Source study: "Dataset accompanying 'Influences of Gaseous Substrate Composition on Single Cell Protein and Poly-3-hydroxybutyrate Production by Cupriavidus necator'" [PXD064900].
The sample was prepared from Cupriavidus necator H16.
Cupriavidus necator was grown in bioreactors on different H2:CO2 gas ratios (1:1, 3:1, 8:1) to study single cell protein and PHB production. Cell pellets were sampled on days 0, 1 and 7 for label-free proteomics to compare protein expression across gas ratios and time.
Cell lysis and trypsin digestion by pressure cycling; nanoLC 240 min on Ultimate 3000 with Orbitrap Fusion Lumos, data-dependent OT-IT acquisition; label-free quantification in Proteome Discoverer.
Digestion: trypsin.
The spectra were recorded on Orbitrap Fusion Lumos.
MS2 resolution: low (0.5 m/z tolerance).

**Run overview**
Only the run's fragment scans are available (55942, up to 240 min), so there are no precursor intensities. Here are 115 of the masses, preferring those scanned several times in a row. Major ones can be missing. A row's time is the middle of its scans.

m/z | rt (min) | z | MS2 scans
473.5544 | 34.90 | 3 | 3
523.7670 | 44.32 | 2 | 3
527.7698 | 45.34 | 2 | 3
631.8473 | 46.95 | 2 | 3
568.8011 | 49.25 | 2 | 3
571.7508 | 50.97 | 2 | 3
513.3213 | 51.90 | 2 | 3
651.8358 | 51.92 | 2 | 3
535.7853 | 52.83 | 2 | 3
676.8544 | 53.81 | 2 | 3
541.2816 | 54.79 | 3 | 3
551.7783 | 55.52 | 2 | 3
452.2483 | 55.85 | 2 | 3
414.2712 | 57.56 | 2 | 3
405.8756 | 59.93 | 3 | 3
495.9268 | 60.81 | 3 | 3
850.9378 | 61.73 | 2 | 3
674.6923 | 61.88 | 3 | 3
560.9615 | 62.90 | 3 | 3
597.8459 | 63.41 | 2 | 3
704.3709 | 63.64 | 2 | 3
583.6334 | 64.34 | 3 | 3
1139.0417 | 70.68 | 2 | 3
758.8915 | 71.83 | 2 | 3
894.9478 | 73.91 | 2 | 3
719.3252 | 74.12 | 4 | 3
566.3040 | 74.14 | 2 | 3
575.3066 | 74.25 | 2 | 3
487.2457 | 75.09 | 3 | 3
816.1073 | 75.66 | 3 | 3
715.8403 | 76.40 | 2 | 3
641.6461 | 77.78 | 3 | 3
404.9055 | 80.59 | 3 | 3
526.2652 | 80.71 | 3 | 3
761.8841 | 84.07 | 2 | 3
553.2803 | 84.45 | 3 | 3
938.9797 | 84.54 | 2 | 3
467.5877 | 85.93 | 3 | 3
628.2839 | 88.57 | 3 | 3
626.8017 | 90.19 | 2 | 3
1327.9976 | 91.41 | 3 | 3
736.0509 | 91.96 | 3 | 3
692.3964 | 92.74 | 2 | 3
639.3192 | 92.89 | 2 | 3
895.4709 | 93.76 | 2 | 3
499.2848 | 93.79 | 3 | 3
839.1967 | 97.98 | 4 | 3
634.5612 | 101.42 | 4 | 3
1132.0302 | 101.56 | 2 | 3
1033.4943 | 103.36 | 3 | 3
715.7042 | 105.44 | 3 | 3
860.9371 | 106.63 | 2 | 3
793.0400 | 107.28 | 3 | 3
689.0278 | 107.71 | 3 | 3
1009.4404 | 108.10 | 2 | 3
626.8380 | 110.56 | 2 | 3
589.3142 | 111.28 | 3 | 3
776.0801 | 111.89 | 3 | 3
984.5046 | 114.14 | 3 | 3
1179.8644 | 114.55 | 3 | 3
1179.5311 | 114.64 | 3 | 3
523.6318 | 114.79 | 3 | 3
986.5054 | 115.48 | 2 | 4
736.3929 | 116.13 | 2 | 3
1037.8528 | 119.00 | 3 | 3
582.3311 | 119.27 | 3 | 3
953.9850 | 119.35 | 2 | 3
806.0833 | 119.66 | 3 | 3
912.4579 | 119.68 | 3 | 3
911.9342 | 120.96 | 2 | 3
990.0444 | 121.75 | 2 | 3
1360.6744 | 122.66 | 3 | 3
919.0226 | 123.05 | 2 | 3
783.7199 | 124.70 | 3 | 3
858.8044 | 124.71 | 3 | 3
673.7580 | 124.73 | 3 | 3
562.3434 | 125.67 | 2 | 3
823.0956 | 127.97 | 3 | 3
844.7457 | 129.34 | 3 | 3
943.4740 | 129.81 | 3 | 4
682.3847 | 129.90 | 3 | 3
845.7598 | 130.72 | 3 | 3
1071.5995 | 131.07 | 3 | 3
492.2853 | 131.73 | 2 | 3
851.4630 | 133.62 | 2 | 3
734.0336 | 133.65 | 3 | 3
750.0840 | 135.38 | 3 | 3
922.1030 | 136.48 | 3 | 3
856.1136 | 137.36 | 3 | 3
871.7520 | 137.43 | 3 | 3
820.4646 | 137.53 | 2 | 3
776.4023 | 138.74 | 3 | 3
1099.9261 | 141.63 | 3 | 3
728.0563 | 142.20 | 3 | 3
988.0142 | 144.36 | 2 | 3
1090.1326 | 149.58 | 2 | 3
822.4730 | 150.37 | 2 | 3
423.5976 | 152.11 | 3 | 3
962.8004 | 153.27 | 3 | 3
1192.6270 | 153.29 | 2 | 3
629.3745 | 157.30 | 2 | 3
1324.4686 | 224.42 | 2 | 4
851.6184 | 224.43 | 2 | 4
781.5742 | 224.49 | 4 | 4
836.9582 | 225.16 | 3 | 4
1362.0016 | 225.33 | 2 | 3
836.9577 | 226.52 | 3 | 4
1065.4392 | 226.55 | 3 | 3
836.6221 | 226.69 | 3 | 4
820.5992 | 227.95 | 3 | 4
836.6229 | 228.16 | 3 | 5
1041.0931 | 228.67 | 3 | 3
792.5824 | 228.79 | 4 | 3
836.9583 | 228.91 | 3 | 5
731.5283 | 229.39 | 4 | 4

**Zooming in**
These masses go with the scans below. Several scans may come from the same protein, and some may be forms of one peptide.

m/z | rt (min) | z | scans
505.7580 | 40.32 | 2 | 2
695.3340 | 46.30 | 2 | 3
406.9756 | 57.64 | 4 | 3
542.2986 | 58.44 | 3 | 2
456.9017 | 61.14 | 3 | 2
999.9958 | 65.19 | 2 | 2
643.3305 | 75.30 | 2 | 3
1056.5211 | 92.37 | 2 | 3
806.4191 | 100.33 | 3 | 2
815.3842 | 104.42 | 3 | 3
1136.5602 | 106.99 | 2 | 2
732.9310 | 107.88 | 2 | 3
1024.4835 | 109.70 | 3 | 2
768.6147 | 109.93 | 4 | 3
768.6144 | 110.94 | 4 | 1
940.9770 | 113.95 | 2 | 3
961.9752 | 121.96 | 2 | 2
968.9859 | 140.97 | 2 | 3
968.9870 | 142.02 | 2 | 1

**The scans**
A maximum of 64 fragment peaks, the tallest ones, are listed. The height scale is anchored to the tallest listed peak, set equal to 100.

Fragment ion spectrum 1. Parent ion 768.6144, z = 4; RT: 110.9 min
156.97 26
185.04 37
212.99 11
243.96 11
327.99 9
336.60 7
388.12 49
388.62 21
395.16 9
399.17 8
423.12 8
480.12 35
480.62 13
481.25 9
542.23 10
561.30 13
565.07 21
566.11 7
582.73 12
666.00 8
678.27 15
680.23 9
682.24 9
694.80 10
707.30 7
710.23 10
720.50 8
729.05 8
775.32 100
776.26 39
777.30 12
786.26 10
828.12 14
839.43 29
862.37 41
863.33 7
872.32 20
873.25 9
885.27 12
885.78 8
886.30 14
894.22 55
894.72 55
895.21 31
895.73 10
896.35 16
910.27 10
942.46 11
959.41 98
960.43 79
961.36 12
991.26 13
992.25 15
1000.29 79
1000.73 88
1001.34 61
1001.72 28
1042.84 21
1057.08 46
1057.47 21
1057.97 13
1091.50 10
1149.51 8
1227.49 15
Peptide: NEVERIEGYHTDQTDPDLPSPLFNER
Posterior probability: 99%
Runners-up: none
Protein: Fructose-1,6-bisphosphatase class 1 2 (fbp2, P19911)
Matched peaks: 156.97 -> y_1-H2O; 243.96 -> b_2; 388.12 -> y_6 2+; 480.12 -> y_8 2+; 565.07 -> y_4; 566.11 -> y_4 M+1; 678.27 -> y_5; 775.32 -> y_6; 776.26 -> y_6 M+1; 786.26 -> b_13 2+; 862.37 -> y_7; 863.33 -> y_7 M+1; 872.32 -> y_15 2+; 894.72 -> b_15 2+; 959.41 -> y_8; 991.26 -> y_17 2+ or b_17-H2O 2+; 1000.73 -> b_17 2+; 1057.08 -> b_18 2+; 1149.51 -> b_20 2+; 1227.49 -> b_10

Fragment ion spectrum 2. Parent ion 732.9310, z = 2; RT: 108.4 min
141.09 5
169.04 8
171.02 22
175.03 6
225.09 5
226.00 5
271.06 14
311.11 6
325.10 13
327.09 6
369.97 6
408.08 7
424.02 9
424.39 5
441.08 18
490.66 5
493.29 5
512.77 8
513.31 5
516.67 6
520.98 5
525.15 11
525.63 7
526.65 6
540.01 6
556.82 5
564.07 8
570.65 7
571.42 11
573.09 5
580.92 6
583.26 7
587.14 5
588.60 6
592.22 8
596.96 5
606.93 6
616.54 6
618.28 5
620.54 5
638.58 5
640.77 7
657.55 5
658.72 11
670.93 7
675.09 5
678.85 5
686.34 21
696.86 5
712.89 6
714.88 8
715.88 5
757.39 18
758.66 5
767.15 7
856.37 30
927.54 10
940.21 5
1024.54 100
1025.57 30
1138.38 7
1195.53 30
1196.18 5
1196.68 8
Peptide: VAVGNPAVADALVLR
Posterior probability: 99%
Runners-up: none
Protein: Flp pilus assembly protein, secretin (cpaC2, Q0K4T8)
Matched peaks: 171.02 -> b_2; 175.03 -> y_1; 271.06 -> y_2-NH3; 327.09 -> b_4; 424.02 -> b_5-NH3; 441.08 -> b_5; 512.77 -> y_10 2+; 571.42 -> y_5; 592.22 -> b_7-NH3; 686.34 -> y_6; 757.39 -> y_7; 856.37 -> y_8; 927.54 -> y_9; 1024.54 -> y_10; 1025.57 -> y_10 M+1; 1195.53 -> y_12

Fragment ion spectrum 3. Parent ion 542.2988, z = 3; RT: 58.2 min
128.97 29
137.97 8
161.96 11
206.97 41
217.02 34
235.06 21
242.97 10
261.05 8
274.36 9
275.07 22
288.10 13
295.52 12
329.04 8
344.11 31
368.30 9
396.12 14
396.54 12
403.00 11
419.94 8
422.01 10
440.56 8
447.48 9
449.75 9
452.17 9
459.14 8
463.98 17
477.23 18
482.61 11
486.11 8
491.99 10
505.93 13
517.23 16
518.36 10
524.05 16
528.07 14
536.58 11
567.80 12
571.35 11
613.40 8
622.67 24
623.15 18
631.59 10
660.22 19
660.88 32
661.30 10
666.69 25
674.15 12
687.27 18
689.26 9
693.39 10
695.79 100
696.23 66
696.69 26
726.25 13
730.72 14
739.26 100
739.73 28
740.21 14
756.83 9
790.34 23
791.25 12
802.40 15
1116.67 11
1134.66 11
Peptide: FSAGQGFKDAVNKKK
Posterior probability: 99%
Runners-up: none
Protein: DNA-binding protein HU family (hupB3, Q0K1U9)
Matched peaks: 128.97 -> y_1-H2O; 206.97 -> a_2; 217.02 -> b_2-H2O; 235.06 -> b_2; 275.07 -> y_2; 288.10 -> b_3-H2O; 344.11 -> y_6 2+; 517.23 -> y_4; 567.80 -> y_10 2+; 660.22 -> y_12 2+; 687.27 -> y_6; 695.79 -> y_13 2+; 739.26 -> y_14 2+; 802.40 -> y_7; 1134.66 -> y_10

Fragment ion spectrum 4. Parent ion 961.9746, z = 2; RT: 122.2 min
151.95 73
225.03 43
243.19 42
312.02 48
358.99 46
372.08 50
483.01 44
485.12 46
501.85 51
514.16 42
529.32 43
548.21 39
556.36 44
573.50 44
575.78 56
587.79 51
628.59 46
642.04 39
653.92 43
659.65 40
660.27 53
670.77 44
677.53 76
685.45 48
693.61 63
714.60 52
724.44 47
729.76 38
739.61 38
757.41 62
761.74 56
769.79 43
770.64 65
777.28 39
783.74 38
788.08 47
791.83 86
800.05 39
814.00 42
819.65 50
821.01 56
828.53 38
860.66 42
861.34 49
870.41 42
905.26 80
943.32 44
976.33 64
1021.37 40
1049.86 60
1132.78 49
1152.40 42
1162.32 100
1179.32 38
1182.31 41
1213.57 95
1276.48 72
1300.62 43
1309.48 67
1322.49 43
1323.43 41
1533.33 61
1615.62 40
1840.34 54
Peptide: EIEELFADGTISGGM[+15.9949]LPK
Posterior probability: 90%
Runners-up: none
Protein: Acetylglutamate kinase (argB, Q0KF61)
Matched peaks: 225.03 -> b_2-H2O; 372.08 -> b_3; 976.33 -> y_10; 1162.32 -> y_12; 1309.48 -> y_13

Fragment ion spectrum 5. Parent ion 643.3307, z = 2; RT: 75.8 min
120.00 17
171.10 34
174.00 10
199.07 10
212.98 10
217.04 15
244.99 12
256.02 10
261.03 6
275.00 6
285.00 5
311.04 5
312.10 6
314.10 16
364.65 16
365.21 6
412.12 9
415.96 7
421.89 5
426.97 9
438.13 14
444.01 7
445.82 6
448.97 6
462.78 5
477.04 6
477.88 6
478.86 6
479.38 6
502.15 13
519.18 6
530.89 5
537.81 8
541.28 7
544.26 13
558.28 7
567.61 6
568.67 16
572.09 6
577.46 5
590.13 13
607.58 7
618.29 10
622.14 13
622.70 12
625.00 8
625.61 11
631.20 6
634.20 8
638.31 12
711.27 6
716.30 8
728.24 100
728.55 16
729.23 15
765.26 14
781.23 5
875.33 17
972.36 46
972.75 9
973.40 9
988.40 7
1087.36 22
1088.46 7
Peptide: VVDPFPEAQQR
Posterior probability: 99%
Runners-up: none
Protein: Pyrroline-5-carboxylate reductase (proC, Q0K740)
Matched peaks: 120.00 -> Imm-F; 171.10 -> a_2; 199.07 -> b_2; 285.00 -> y_2-H2O; 314.10 -> b_3; 364.65 -> y_6 2+; 438.13 -> y_7 2+; 502.15 -> y_4; 544.26 -> y_9 2+; 558.28 -> b_5; 631.20 -> y_5; 634.20 -> precursor-H2O 2+; 711.27 -> y_6-NH3; 728.24 -> y_6; 875.33 -> y_7; 972.36 -> y_8; 1087.36 -> y_9; 1088.46 -> y_9 M+1

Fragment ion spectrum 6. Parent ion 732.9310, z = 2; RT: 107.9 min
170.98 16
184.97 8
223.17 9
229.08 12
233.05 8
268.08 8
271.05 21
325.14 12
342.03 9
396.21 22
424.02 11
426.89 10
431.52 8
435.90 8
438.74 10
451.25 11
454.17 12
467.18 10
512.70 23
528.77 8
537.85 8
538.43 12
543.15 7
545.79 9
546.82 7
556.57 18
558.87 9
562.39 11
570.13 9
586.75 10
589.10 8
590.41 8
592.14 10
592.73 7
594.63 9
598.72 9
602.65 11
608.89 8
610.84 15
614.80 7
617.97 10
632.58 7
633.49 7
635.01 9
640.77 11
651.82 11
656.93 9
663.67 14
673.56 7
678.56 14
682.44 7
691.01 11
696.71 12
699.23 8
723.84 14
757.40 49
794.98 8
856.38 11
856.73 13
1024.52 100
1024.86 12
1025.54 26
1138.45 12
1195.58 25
Same precursor as scan 2. The peaks in common include scan 2's b_2, y_7, y_8, y_10, y_10 2+ and y_12.
Peptide: VAVGNPAVADALVLR
Posterior probability: 99%
Runners-up: none
Protein: Flp pilus assembly protein, secretin (cpaC2, Q0K4T8)
Matched peaks: 170.98 -> b_2; 271.05 -> y_2-NH3; 424.02 -> b_5-NH3; 512.70 -> y_10 2+; 538.43 -> b_6; 723.84 -> precursor-H2O 2+; 757.40 -> y_7; 856.38 -> y_8; 1024.52 -> y_10; 1138.45 -> y_11; 1195.58 -> y_12

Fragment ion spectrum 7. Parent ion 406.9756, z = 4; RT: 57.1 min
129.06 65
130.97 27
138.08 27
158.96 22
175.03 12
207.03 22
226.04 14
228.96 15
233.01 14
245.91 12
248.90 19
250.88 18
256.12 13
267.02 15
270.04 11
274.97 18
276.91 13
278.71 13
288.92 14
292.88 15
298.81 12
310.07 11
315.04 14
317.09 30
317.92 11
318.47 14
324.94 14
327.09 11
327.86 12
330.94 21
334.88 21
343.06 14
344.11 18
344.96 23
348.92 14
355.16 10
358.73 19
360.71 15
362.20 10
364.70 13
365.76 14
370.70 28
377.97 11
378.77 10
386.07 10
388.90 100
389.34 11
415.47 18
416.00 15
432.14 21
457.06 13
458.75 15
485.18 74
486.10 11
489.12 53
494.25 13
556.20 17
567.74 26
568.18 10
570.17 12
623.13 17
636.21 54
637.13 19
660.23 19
Peptide: FSAGQGFKDAVNKKK
Posterior probability: 85%
Runners-up: other (15%)
Protein: DNA-binding protein HU family (hupB3, Q0K1U9)
Matched peaks: 129.06 -> y_1-H2O

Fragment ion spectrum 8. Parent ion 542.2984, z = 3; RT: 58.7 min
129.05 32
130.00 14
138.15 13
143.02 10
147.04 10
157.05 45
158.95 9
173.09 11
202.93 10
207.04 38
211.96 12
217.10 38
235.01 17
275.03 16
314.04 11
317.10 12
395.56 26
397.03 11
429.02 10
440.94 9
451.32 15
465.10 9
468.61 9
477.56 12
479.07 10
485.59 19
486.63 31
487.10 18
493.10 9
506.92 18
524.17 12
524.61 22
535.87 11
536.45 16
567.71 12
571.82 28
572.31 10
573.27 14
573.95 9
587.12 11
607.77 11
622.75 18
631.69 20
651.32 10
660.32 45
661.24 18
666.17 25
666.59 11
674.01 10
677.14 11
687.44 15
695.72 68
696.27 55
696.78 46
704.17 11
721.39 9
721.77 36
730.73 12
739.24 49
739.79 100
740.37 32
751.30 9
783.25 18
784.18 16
Same precursor as scan 3. Recurring here: scan 3's b_2, y_6, y_12 2+, y_13 2+ and y_14 2+.
Peptide: FSAGQGFKDAVNKKK
Posterior probability: 99%
Runners-up: none
Protein: DNA-binding protein HU family (hupB3, Q0K1U9)
Matched peaks: 129.05 -> y_1-H2O; 147.04 -> y_1; 207.04 -> a_2; 217.10 -> b_2-H2O; 235.01 -> b_2; 536.45 -> precursor-H2O 3+; 660.32 -> y_12 2+; 687.44 -> y_6; 695.72 -> y_13 2+; 739.24 -> y_14 2+

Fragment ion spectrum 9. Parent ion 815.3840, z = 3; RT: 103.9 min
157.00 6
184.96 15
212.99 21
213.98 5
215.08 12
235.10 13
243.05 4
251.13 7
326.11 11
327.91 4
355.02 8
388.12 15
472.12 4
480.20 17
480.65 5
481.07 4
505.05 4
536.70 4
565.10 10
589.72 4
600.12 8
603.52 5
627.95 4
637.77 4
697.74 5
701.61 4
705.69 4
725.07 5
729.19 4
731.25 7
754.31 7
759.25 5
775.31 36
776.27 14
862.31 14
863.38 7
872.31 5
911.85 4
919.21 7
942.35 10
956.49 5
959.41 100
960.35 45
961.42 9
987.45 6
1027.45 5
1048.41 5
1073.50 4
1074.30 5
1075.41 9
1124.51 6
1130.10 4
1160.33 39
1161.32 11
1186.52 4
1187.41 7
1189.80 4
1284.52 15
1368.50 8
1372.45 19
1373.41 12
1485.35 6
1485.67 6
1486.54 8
Compared with scan 1, this peptide measures about 627.30 Da lighter. Recurring here: that scan's y_4, y_6, y_6 2+, y_7, y_8, y_8 2+ and y_15 2+. Moved by the same mass: scan 1's b_10 to 600.12 (b_5 here).
Peptide: IEGYHTDQTDPDLPSPLFNER
Posterior probability: 99%
Runners-up: none
Protein: Fructose-1,6-bisphosphatase class 1 2 (fbp2, P19911)
Matched peaks: 157.00 -> y_1-H2O; 215.08 -> a_2; 243.05 -> b_2; 388.12 -> y_6 2+; 480.20 -> y_8 2+; 536.70 -> y_9 2+; 565.10 -> y_4; 600.12 -> b_5; 775.31 -> y_6; 776.27 -> y_6 M+1; 862.31 -> y_7; 872.31 -> y_15 2+; 942.35 -> y_8-NH3; 959.41 -> y_8; 960.35 -> y_8 M+1; 1160.33 -> b_10; 1161.32 -> b_10 M+1; 1187.41 -> y_10; 1284.52 -> y_11; 1372.45 -> b_12; 1373.41 -> b_12 M+1; 1485.67 -> b_13

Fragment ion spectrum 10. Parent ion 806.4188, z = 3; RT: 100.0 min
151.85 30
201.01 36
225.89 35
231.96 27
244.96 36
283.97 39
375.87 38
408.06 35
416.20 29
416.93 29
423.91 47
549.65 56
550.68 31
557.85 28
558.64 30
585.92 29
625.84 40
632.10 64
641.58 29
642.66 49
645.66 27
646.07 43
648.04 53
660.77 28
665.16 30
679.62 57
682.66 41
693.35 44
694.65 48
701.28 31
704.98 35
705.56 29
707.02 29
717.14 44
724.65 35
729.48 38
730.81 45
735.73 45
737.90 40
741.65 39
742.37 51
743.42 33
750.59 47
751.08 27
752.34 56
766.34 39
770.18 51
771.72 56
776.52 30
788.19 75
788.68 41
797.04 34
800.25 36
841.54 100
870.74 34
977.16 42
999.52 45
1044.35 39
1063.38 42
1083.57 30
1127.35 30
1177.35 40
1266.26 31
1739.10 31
Peptide: ALPPTGLAVGGAGAPDASGAPDSAQLR
Posterior probability: 55%
Runners-up: other (45%)
Protein: Methyltransferase (H16_A2613, Q0K8H6), if the peptide is right
Matched peaks: 416.20 -> y_3; 642.66 -> y_13 2+; 707.02 -> y_15 2+; 742.37 -> y_16 2+; 752.34 -> b_18 2+

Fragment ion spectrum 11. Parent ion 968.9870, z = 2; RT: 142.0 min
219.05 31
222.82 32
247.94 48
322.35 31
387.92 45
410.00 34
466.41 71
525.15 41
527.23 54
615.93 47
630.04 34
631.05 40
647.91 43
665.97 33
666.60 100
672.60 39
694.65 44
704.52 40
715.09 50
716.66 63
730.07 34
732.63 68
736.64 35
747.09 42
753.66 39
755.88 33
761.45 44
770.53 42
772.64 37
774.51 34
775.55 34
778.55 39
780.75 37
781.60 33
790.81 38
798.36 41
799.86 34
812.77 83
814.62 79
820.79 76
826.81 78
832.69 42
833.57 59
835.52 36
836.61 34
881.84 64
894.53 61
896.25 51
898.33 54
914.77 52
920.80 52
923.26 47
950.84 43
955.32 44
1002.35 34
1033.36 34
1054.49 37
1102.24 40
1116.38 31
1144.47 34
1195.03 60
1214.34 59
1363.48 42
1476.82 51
Peptide: GIPVEQVAEQTTENFFK
Posterior probability: 60%
Runners-up: other (40%)
Protein: Mg-dependent DNase (H16_A1573, Q0KBB6), if the peptide is right
Matched peaks: 835.52 -> y_14 2+; 1214.34 -> y_10

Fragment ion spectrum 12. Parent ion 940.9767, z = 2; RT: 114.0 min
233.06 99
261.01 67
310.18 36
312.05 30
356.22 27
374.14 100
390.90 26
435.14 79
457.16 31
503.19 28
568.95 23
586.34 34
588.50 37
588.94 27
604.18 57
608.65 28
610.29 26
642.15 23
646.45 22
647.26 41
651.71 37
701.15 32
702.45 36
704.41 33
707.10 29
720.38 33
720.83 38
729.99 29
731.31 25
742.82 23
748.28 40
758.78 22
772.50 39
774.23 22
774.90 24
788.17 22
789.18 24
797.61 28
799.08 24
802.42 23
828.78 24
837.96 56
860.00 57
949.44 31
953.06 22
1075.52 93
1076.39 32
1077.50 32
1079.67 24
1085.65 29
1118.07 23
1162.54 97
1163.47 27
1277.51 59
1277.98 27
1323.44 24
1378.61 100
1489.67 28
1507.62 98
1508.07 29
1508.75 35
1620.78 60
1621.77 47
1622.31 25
Peptide: M[+15.9949]LIETDSPYLAPVPYR
Posterior probability: 99%
Runners-up: none
Protein: Mg-dependent DNase (H16_A1573, Q0KBB6)
Matched peaks: 233.06 -> a_2; 261.01 -> b_2; 356.22 -> b_3-H2O; 374.14 -> b_3; 435.14 -> y_3; 503.19 -> b_4; 604.18 -> b_5; 701.15 -> b_6-H2O; 702.45 -> y_6; 788.17 -> b_7-H2O; 1075.52 -> y_9; 1076.39 -> y_9 M+1; 1162.54 -> y_10; 1163.47 -> y_10 M+1; 1277.51 -> y_11; 1378.61 -> y_12; 1489.67 -> y_13-H2O; 1507.62 -> y_13; 1620.78 -> y_14; 1621.77 -> y_14 M+1

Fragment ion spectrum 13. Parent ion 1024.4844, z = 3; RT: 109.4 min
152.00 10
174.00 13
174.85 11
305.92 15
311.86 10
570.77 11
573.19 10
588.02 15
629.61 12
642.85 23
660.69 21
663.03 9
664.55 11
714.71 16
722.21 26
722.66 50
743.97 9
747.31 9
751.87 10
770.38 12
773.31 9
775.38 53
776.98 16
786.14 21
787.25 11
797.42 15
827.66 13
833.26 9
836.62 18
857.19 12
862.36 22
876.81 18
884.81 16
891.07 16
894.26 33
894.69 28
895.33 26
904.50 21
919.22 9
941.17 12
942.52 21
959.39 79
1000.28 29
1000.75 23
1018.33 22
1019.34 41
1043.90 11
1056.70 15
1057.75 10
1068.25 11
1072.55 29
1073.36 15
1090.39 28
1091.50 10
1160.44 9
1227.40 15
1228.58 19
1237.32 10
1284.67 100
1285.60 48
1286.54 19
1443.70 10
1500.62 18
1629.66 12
The same neutral mass as scan 1, at another charge. Recurring here: that scan's b_10, b_15 2+, b_17 2+, y_6, y_7 and y_8.
Peptide: NEVERIEGYHTDQTDPDLPSPLFNER
Posterior probability: 99%
Runners-up: none
Protein: Fructose-1,6-bisphosphatase class 1 2 (fbp2, P19911)
Matched peaks: 642.85 -> y_11 2+; 722.66 -> b_12 2+; 775.38 -> y_6; 836.62 -> b_22 3+ or b_14 2+; 862.36 -> y_7; 894.26 -> b_15 2+; 959.39 -> y_8; 1000.28 -> b_17 2+; 1072.55 -> y_9; 1073.36 -> y_9 M+1; 1090.39 -> b_9; 1091.50 -> b_9 M+1; 1227.40 -> b_10; 1284.67 -> y_11; 1285.60 -> y_11 M+1; 1443.70 -> b_12; 1500.62 -> y_13

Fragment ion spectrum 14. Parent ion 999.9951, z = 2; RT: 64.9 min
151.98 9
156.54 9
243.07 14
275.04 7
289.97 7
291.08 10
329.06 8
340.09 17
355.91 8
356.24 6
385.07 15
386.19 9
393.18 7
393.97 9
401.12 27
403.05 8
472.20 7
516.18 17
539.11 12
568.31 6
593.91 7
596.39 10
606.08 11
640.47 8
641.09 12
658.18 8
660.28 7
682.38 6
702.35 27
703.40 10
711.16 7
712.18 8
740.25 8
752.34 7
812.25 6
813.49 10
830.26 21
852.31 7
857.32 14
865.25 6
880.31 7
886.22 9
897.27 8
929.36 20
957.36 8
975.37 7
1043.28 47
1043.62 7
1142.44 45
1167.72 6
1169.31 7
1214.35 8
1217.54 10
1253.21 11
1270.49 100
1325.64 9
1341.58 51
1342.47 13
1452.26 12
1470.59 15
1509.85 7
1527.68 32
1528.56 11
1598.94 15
Peptide: ASNQAGEAGAVNVQGEIQQK
Posterior probability: 99%
Runners-up: none
Protein: Fructose-1,6-bisphosphatase class 1 2 (fbp2, P19911)
Matched peaks: 275.04 -> y_2; 385.07 -> y_3-H2O; 401.12 -> b_4; 403.05 -> y_3; 472.20 -> b_5; 516.18 -> y_4; 641.09 -> b_7-NH3; 658.18 -> b_7; 702.35 -> y_6; 703.40 -> y_6 M+1; 711.16 -> b_8-H2O; 712.18 -> b_8-NH3; 812.25 -> y_7-H2O; 830.26 -> y_7; 857.32 -> b_10; 929.36 -> y_8; 1043.28 -> y_9; 1142.44 -> y_10; 1169.31 -> b_13; 1270.49 -> y_12; 1341.58 -> y_13; 1342.47 -> y_13 M+1; 1470.59 -> y_14; 1527.68 -> y_15; 1528.56 -> y_15 M+1; 1598.94 -> y_16

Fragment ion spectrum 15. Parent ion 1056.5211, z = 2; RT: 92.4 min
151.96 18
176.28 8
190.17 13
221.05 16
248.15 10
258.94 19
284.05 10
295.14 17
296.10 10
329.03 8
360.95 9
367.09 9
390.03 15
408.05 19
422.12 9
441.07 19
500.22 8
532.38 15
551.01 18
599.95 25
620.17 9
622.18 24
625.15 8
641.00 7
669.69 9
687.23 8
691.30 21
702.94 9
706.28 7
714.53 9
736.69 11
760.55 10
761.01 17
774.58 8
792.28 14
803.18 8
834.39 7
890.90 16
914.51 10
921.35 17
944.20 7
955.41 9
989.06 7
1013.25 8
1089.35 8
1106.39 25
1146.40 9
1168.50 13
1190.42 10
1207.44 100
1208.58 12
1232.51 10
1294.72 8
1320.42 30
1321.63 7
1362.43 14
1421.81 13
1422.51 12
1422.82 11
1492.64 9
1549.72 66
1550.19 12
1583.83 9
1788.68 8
Peptide: LGYSAAGATITGQSPDAYAAAR
Posterior probability: 90%
Runners-up: none
Protein: Flp pilus assembly protein, secretin (cpaC2, Q0K4T8)
Matched peaks: 551.01 -> y_5; 620.17 -> b_7; 622.18 -> y_6; 691.30 -> b_8; 792.28 -> b_9; 834.39 -> y_8; 921.35 -> y_9; 1089.35 -> y_11-NH3; 1106.39 -> y_11; 1190.42 -> y_12-NH3; 1207.44 -> y_12; 1208.58 -> y_12 M+1; 1320.42 -> y_13; 1421.81 -> y_14; 1492.64 -> y_15; 1549.72 -> y_16

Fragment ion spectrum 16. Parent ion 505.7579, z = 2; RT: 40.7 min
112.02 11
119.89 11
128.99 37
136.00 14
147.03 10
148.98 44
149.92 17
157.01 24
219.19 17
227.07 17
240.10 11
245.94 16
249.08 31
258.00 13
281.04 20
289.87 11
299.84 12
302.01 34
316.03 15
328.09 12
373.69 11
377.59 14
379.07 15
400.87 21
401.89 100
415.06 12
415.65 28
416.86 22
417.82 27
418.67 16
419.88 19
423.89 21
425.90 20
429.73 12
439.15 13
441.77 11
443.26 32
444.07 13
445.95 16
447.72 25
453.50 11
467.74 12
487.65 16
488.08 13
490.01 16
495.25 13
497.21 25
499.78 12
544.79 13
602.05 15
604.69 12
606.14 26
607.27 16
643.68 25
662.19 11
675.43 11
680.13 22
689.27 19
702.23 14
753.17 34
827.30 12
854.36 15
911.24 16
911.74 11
Peptide: VGTFVQGM[+15.9949]R
Posterior probability: 98%
Runners-up: none
Protein: Acetylglutamate kinase (argB, Q0KF61)
Matched peaks: 119.89 -> Imm-F; 128.99 -> a_2; 157.01 -> b_2; 240.10 -> b_3-H2O; 258.00 -> b_3; 379.07 -> y_3; 606.14 -> y_5; 689.27 -> b_7; 753.17 -> y_6; 854.36 -> y_7; 911.24 -> y_8

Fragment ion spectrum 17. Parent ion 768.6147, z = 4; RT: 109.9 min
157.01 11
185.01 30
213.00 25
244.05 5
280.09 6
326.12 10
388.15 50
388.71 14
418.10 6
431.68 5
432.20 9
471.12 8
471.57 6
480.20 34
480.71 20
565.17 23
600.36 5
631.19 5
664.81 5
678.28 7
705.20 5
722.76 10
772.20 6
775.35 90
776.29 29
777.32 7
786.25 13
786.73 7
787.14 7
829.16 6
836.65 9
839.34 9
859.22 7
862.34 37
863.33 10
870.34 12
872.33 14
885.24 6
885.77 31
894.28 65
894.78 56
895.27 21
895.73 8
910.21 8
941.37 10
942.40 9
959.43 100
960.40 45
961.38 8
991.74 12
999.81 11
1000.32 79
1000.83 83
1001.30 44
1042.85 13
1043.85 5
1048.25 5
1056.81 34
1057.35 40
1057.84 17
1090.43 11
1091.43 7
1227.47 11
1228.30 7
The same precursor as scan 1. Recurring here: that scan's y_4, y_5, y_6, y_6 2+, y_7, y_8, y_8 2+ and y_15 2+.
Peptide: NEVERIEGYHTDQTDPDLPSPLFNER
Posterior probability: 99%
Runners-up: none
Protein: Fructose-1,6-bisphosphatase class 1 2 (fbp2, P19911)
Matched peaks: 157.01 -> y_1-H2O; 244.05 -> b_2; 326.12 -> b_3-NH3; 388.15 -> y_6 2+; 418.10 -> y_3; 431.68 -> y_7 2+; 480.20 -> y_8 2+; 565.17 -> y_4; 664.81 -> b_11 2+; 678.28 -> y_5; 722.76 -> b_12 2+; 775.35 -> y_6; 776.29 -> y_6 M+1; 786.25 -> b_13 2+; 836.65 -> b_22 3+ or b_14 2+; 862.34 -> y_7; 863.33 -> y_7 M+1; 870.34 -> b_7; 872.33 -> y_15 2+; 894.28 -> b_15 2+; 941.37 -> y_8-H2O; 959.43 -> y_8; 960.40 -> y_8 M+1; 991.74 -> y_17 2+ or b_17-H2O 2+; 1000.83 -> b_17 2+; 1057.35 -> b_18 2+; 1090.43 -> b_9; 1091.43 -> b_9 M+1; 1227.47 -> b_10; 1228.30 -> b_10 M+1

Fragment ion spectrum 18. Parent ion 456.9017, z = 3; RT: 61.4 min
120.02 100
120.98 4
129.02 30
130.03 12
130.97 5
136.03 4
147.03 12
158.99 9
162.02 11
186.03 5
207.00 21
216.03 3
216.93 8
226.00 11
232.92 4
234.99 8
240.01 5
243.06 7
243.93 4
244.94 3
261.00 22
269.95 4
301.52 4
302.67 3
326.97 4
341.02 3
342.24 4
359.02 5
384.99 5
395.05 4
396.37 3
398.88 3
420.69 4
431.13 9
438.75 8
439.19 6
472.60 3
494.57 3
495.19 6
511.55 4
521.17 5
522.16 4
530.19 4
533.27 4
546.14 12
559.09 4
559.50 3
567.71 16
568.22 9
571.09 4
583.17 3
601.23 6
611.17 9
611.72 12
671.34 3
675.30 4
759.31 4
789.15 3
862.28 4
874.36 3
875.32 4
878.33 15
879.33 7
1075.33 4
Relative to scan 8, the neutral mass is about 256.19 Da lighter. The peaks in common include scan 8's b_2 and y_1. Moved by the same mass, divided by the ion's charge: that scan's y_6 to 431.13 (y_4 here), y_13 2+ to 567.71 (y_11 2+ here), y_14 2+ to 611.17 (y_12 2+ here).
Peptide: FSAGQGFKDAVNK
Posterior probability: 99%
Runners-up: none
Protein: DNA-binding protein HU family (hupB3, Q0K1U9)
Matched peaks: 120.02 -> Imm-F; 129.02 -> y_1-H2O; 147.03 -> y_1; 207.00 -> a_2; 216.03 -> y_4 2+; 234.99 -> b_2; 243.06 -> y_2-H2O; 261.00 -> y_2; 431.13 -> y_4; 546.14 -> y_5; 567.71 -> y_11 2+; 611.17 -> y_12 2+; 878.33 -> y_8; 879.33 -> y_8 M+1

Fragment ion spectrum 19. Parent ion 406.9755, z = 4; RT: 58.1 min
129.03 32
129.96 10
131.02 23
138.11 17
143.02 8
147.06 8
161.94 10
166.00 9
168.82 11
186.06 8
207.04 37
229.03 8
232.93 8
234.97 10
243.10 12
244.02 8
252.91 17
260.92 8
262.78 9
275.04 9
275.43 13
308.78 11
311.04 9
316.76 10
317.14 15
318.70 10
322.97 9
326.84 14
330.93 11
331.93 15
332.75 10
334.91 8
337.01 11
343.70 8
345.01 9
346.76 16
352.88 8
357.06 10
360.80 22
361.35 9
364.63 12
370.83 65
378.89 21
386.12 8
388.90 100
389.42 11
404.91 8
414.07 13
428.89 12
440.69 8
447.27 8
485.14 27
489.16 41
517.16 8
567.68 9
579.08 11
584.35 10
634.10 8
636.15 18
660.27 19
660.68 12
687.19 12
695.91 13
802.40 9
Same neutral mass as scan 8, at another charge. Shared peaks include scan 8's b_2, y_1, y_12 2+ and y_13 2+.
Peptide: FSAGQGFKDAVNKKK
Posterior probability: 99%
Runners-up: none
Protein: DNA-binding protein HU family (hupB3, Q0K1U9)
Matched peaks: 129.03 -> y_1-H2O; 147.06 -> y_1; 207.04 -> a_2; 234.97 -> b_2; 517.16 -> y_4; 660.68 -> y_12 2+; 695.91 -> y_13 2+; 802.40 -> y_7

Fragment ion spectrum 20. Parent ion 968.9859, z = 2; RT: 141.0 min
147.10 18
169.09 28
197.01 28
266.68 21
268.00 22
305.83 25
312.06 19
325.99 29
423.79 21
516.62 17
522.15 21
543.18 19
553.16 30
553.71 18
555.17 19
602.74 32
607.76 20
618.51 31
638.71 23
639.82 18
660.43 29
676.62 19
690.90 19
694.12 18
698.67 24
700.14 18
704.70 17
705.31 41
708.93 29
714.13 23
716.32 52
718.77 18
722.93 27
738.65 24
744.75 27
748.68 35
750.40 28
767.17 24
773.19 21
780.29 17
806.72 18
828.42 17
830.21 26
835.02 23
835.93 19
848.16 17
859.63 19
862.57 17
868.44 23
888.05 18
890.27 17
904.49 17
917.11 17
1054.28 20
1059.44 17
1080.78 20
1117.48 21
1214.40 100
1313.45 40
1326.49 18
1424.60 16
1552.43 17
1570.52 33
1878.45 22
Peptide: GIPVEQVAEQTTENFFK
Posterior probability: 90%
Runners-up: none
Protein: Mg-dependent DNase (H16_A1573, Q0KBB6)
Matched peaks: 147.10 -> y_1; 268.00 -> b_3; 555.17 -> y_4; 607.76 -> y_10 2+; 705.31 -> b_7-H2O; 767.17 -> y_6-H2O; 1214.40 -> y_10; 1313.45 -> y_11; 1424.60 -> y_12-NH3; 1570.52 -> y_13

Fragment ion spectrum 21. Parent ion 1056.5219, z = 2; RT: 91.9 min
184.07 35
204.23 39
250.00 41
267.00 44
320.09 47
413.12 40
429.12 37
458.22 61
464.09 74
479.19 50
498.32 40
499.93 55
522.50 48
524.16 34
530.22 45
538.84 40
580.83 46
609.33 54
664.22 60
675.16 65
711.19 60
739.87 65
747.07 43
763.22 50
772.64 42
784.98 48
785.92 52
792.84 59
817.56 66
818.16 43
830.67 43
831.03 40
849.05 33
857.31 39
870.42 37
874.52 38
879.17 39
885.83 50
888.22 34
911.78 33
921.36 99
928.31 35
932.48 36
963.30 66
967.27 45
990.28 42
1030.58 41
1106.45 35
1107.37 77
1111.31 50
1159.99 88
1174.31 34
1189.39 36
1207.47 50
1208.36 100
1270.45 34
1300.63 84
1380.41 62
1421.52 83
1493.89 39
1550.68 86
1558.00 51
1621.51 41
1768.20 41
The same precursor as scan 15. Recurring here: scan 15's y_9, y_11, y_12 and y_14.
Peptide: LGYSAAGATITGQSPDAYAAAR
Posterior probability: 90%
Runners-up: none
Protein: Flp pilus assembly protein, secretin (cpaC2, Q0K4T8)
Matched peaks: 711.19 -> y_14 2+; 747.07 -> y_15 2+; 921.36 -> y_9; 1106.45 -> y_11; 1207.47 -> y_12; 1421.52 -> y_14

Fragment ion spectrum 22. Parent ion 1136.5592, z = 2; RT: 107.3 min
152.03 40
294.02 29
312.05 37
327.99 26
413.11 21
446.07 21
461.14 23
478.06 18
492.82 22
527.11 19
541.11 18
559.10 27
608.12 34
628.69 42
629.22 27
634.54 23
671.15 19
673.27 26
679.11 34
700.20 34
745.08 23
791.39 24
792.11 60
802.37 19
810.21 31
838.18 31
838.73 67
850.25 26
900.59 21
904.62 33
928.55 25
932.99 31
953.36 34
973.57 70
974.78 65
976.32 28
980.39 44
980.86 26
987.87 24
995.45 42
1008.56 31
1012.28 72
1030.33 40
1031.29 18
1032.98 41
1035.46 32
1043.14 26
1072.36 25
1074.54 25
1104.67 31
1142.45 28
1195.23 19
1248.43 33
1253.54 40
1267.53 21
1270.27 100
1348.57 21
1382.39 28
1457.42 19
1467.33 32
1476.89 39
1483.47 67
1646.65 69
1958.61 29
Peptide: GGAEPLTYNVQVDAIAPDADGAK
Posterior probability: 90%
Runners-up: none
Protein: Flp pilus assembly protein, secretin (cpaC2, Q0K4T8)
Matched peaks: 461.14 -> y_5; 559.10 -> y_6-NH3; 608.12 -> b_7-H2O; 673.27 -> y_7; 928.55 -> y_10; 1043.14 -> y_11; 1142.45 -> y_12; 1270.27 -> y_13; 1483.47 -> y_15; 1646.65 -> y_16

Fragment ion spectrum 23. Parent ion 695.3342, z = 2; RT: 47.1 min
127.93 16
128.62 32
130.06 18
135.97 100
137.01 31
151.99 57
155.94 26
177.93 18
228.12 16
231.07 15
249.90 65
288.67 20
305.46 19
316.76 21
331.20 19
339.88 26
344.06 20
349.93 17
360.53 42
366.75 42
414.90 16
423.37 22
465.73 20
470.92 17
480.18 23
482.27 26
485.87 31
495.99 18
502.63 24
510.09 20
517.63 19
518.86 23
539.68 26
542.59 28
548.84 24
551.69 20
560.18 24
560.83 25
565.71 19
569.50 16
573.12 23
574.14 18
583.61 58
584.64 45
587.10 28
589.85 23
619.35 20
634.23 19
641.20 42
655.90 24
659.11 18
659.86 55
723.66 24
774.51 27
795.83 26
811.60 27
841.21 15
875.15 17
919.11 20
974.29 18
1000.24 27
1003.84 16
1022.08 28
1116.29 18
Peptide: ASSAAATGADPDSLR
Posterior probability: 60%
Runners-up: other (40%)
Protein: TetR/AcrR family transcriptional regulator (E6A55_04270, A0AAE5ZBS0), if the peptide is right
Matched peaks: 228.12 -> b_3-H2O; 560.18 -> b_7; 587.10 -> y_5; 659.86 -> y_14 2+

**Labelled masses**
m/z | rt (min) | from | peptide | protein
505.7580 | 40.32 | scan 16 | VGTFVQGM[+15.9949]R | argB
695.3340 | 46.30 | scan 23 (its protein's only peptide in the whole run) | ASSAAATGADPDSLR (uncertain) | TetR/AcrR family transcriptional regulator (A0AAE5ZBS0), if the peptide is right (rests on one peptide)
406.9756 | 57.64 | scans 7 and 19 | FSAGQGFKDAVNKKK | hupB3
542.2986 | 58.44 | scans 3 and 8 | FSAGQGFKDAVNKKK | hupB3
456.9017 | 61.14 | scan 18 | FSAGQGFKDAVNK | hupB3
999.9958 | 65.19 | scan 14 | ASNQAGEAGAVNVQGEIQQK | fbp2
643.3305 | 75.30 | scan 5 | VVDPFPEAQQR | proC
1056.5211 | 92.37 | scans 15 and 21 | LGYSAAGATITGQSPDAYAAAR | cpaC2
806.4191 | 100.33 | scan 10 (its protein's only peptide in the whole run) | ALPPTGLAVGGAGAPDASGAPDSAQLR (uncertain) | Methyltransferase (Q0K8H6), if the peptide is right (rests on one peptide)
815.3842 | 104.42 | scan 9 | IEGYHTDQTDPDLPSPLFNER | fbp2
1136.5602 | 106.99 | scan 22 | GGAEPLTYNVQVDAIAPDADGAK | cpaC2
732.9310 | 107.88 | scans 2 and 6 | VAVGNPAVADALVLR | cpaC2
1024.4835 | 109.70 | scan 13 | NEVERIEGYHTDQTDPDLPSPLFNER | fbp2
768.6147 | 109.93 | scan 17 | NEVERIEGYHTDQTDPDLPSPLFNER | fbp2
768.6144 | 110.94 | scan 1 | NEVERIEGYHTDQTDPDLPSPLFNER | fbp2
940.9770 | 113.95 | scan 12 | M[+15.9949]LIETDSPYLAPVPYR | Mg-dependent DNase (Q0KBB6)
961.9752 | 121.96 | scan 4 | EIEELFADGTISGGM[+15.9949]LPK | argB
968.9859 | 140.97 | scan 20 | GIPVEQVAEQTTENFFK | Mg-dependent DNase (Q0KBB6)
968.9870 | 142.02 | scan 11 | GIPVEQVAEQTTENFFK (uncertain) | Mg-dependent DNase (Q0KBB6), if the peptide is right

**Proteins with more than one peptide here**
- Scans 1, 9, 13, 14 and 17: 3 peptides of Fructose-1,6-bisphosphatase class 1 2 (fbp2, P19911). These scans cover residues 57-76 and 332-357 of its 364 residues.
- Scans 2, 6, 15, 21 and 22: 3 peptides of Flp pilus assembly protein, secretin (cpaC2, Q0K4T8). These scans cover residues 68-82 and 107-151 of its 470 residues.
- Scans 3, 7, 8, 18 and 19: 2 peptides of DNA-binding protein HU family (hupB3, Q0K1U9). These scans cover residues 79-93 of its 93 residues.
- Scans 4 and 16: 2 peptides of Acetylglutamate kinase (argB, Q0KF61). These scans cover residues 92-100 and 245-262 of its 305 residues.
- Scans 12 and 20: 2 peptides of Mg-dependent DNase (H16_A1573, Q0KBB6). These scans cover residues 201-216 and 237-253 of its 264 residues. Scan 11 may belong here too.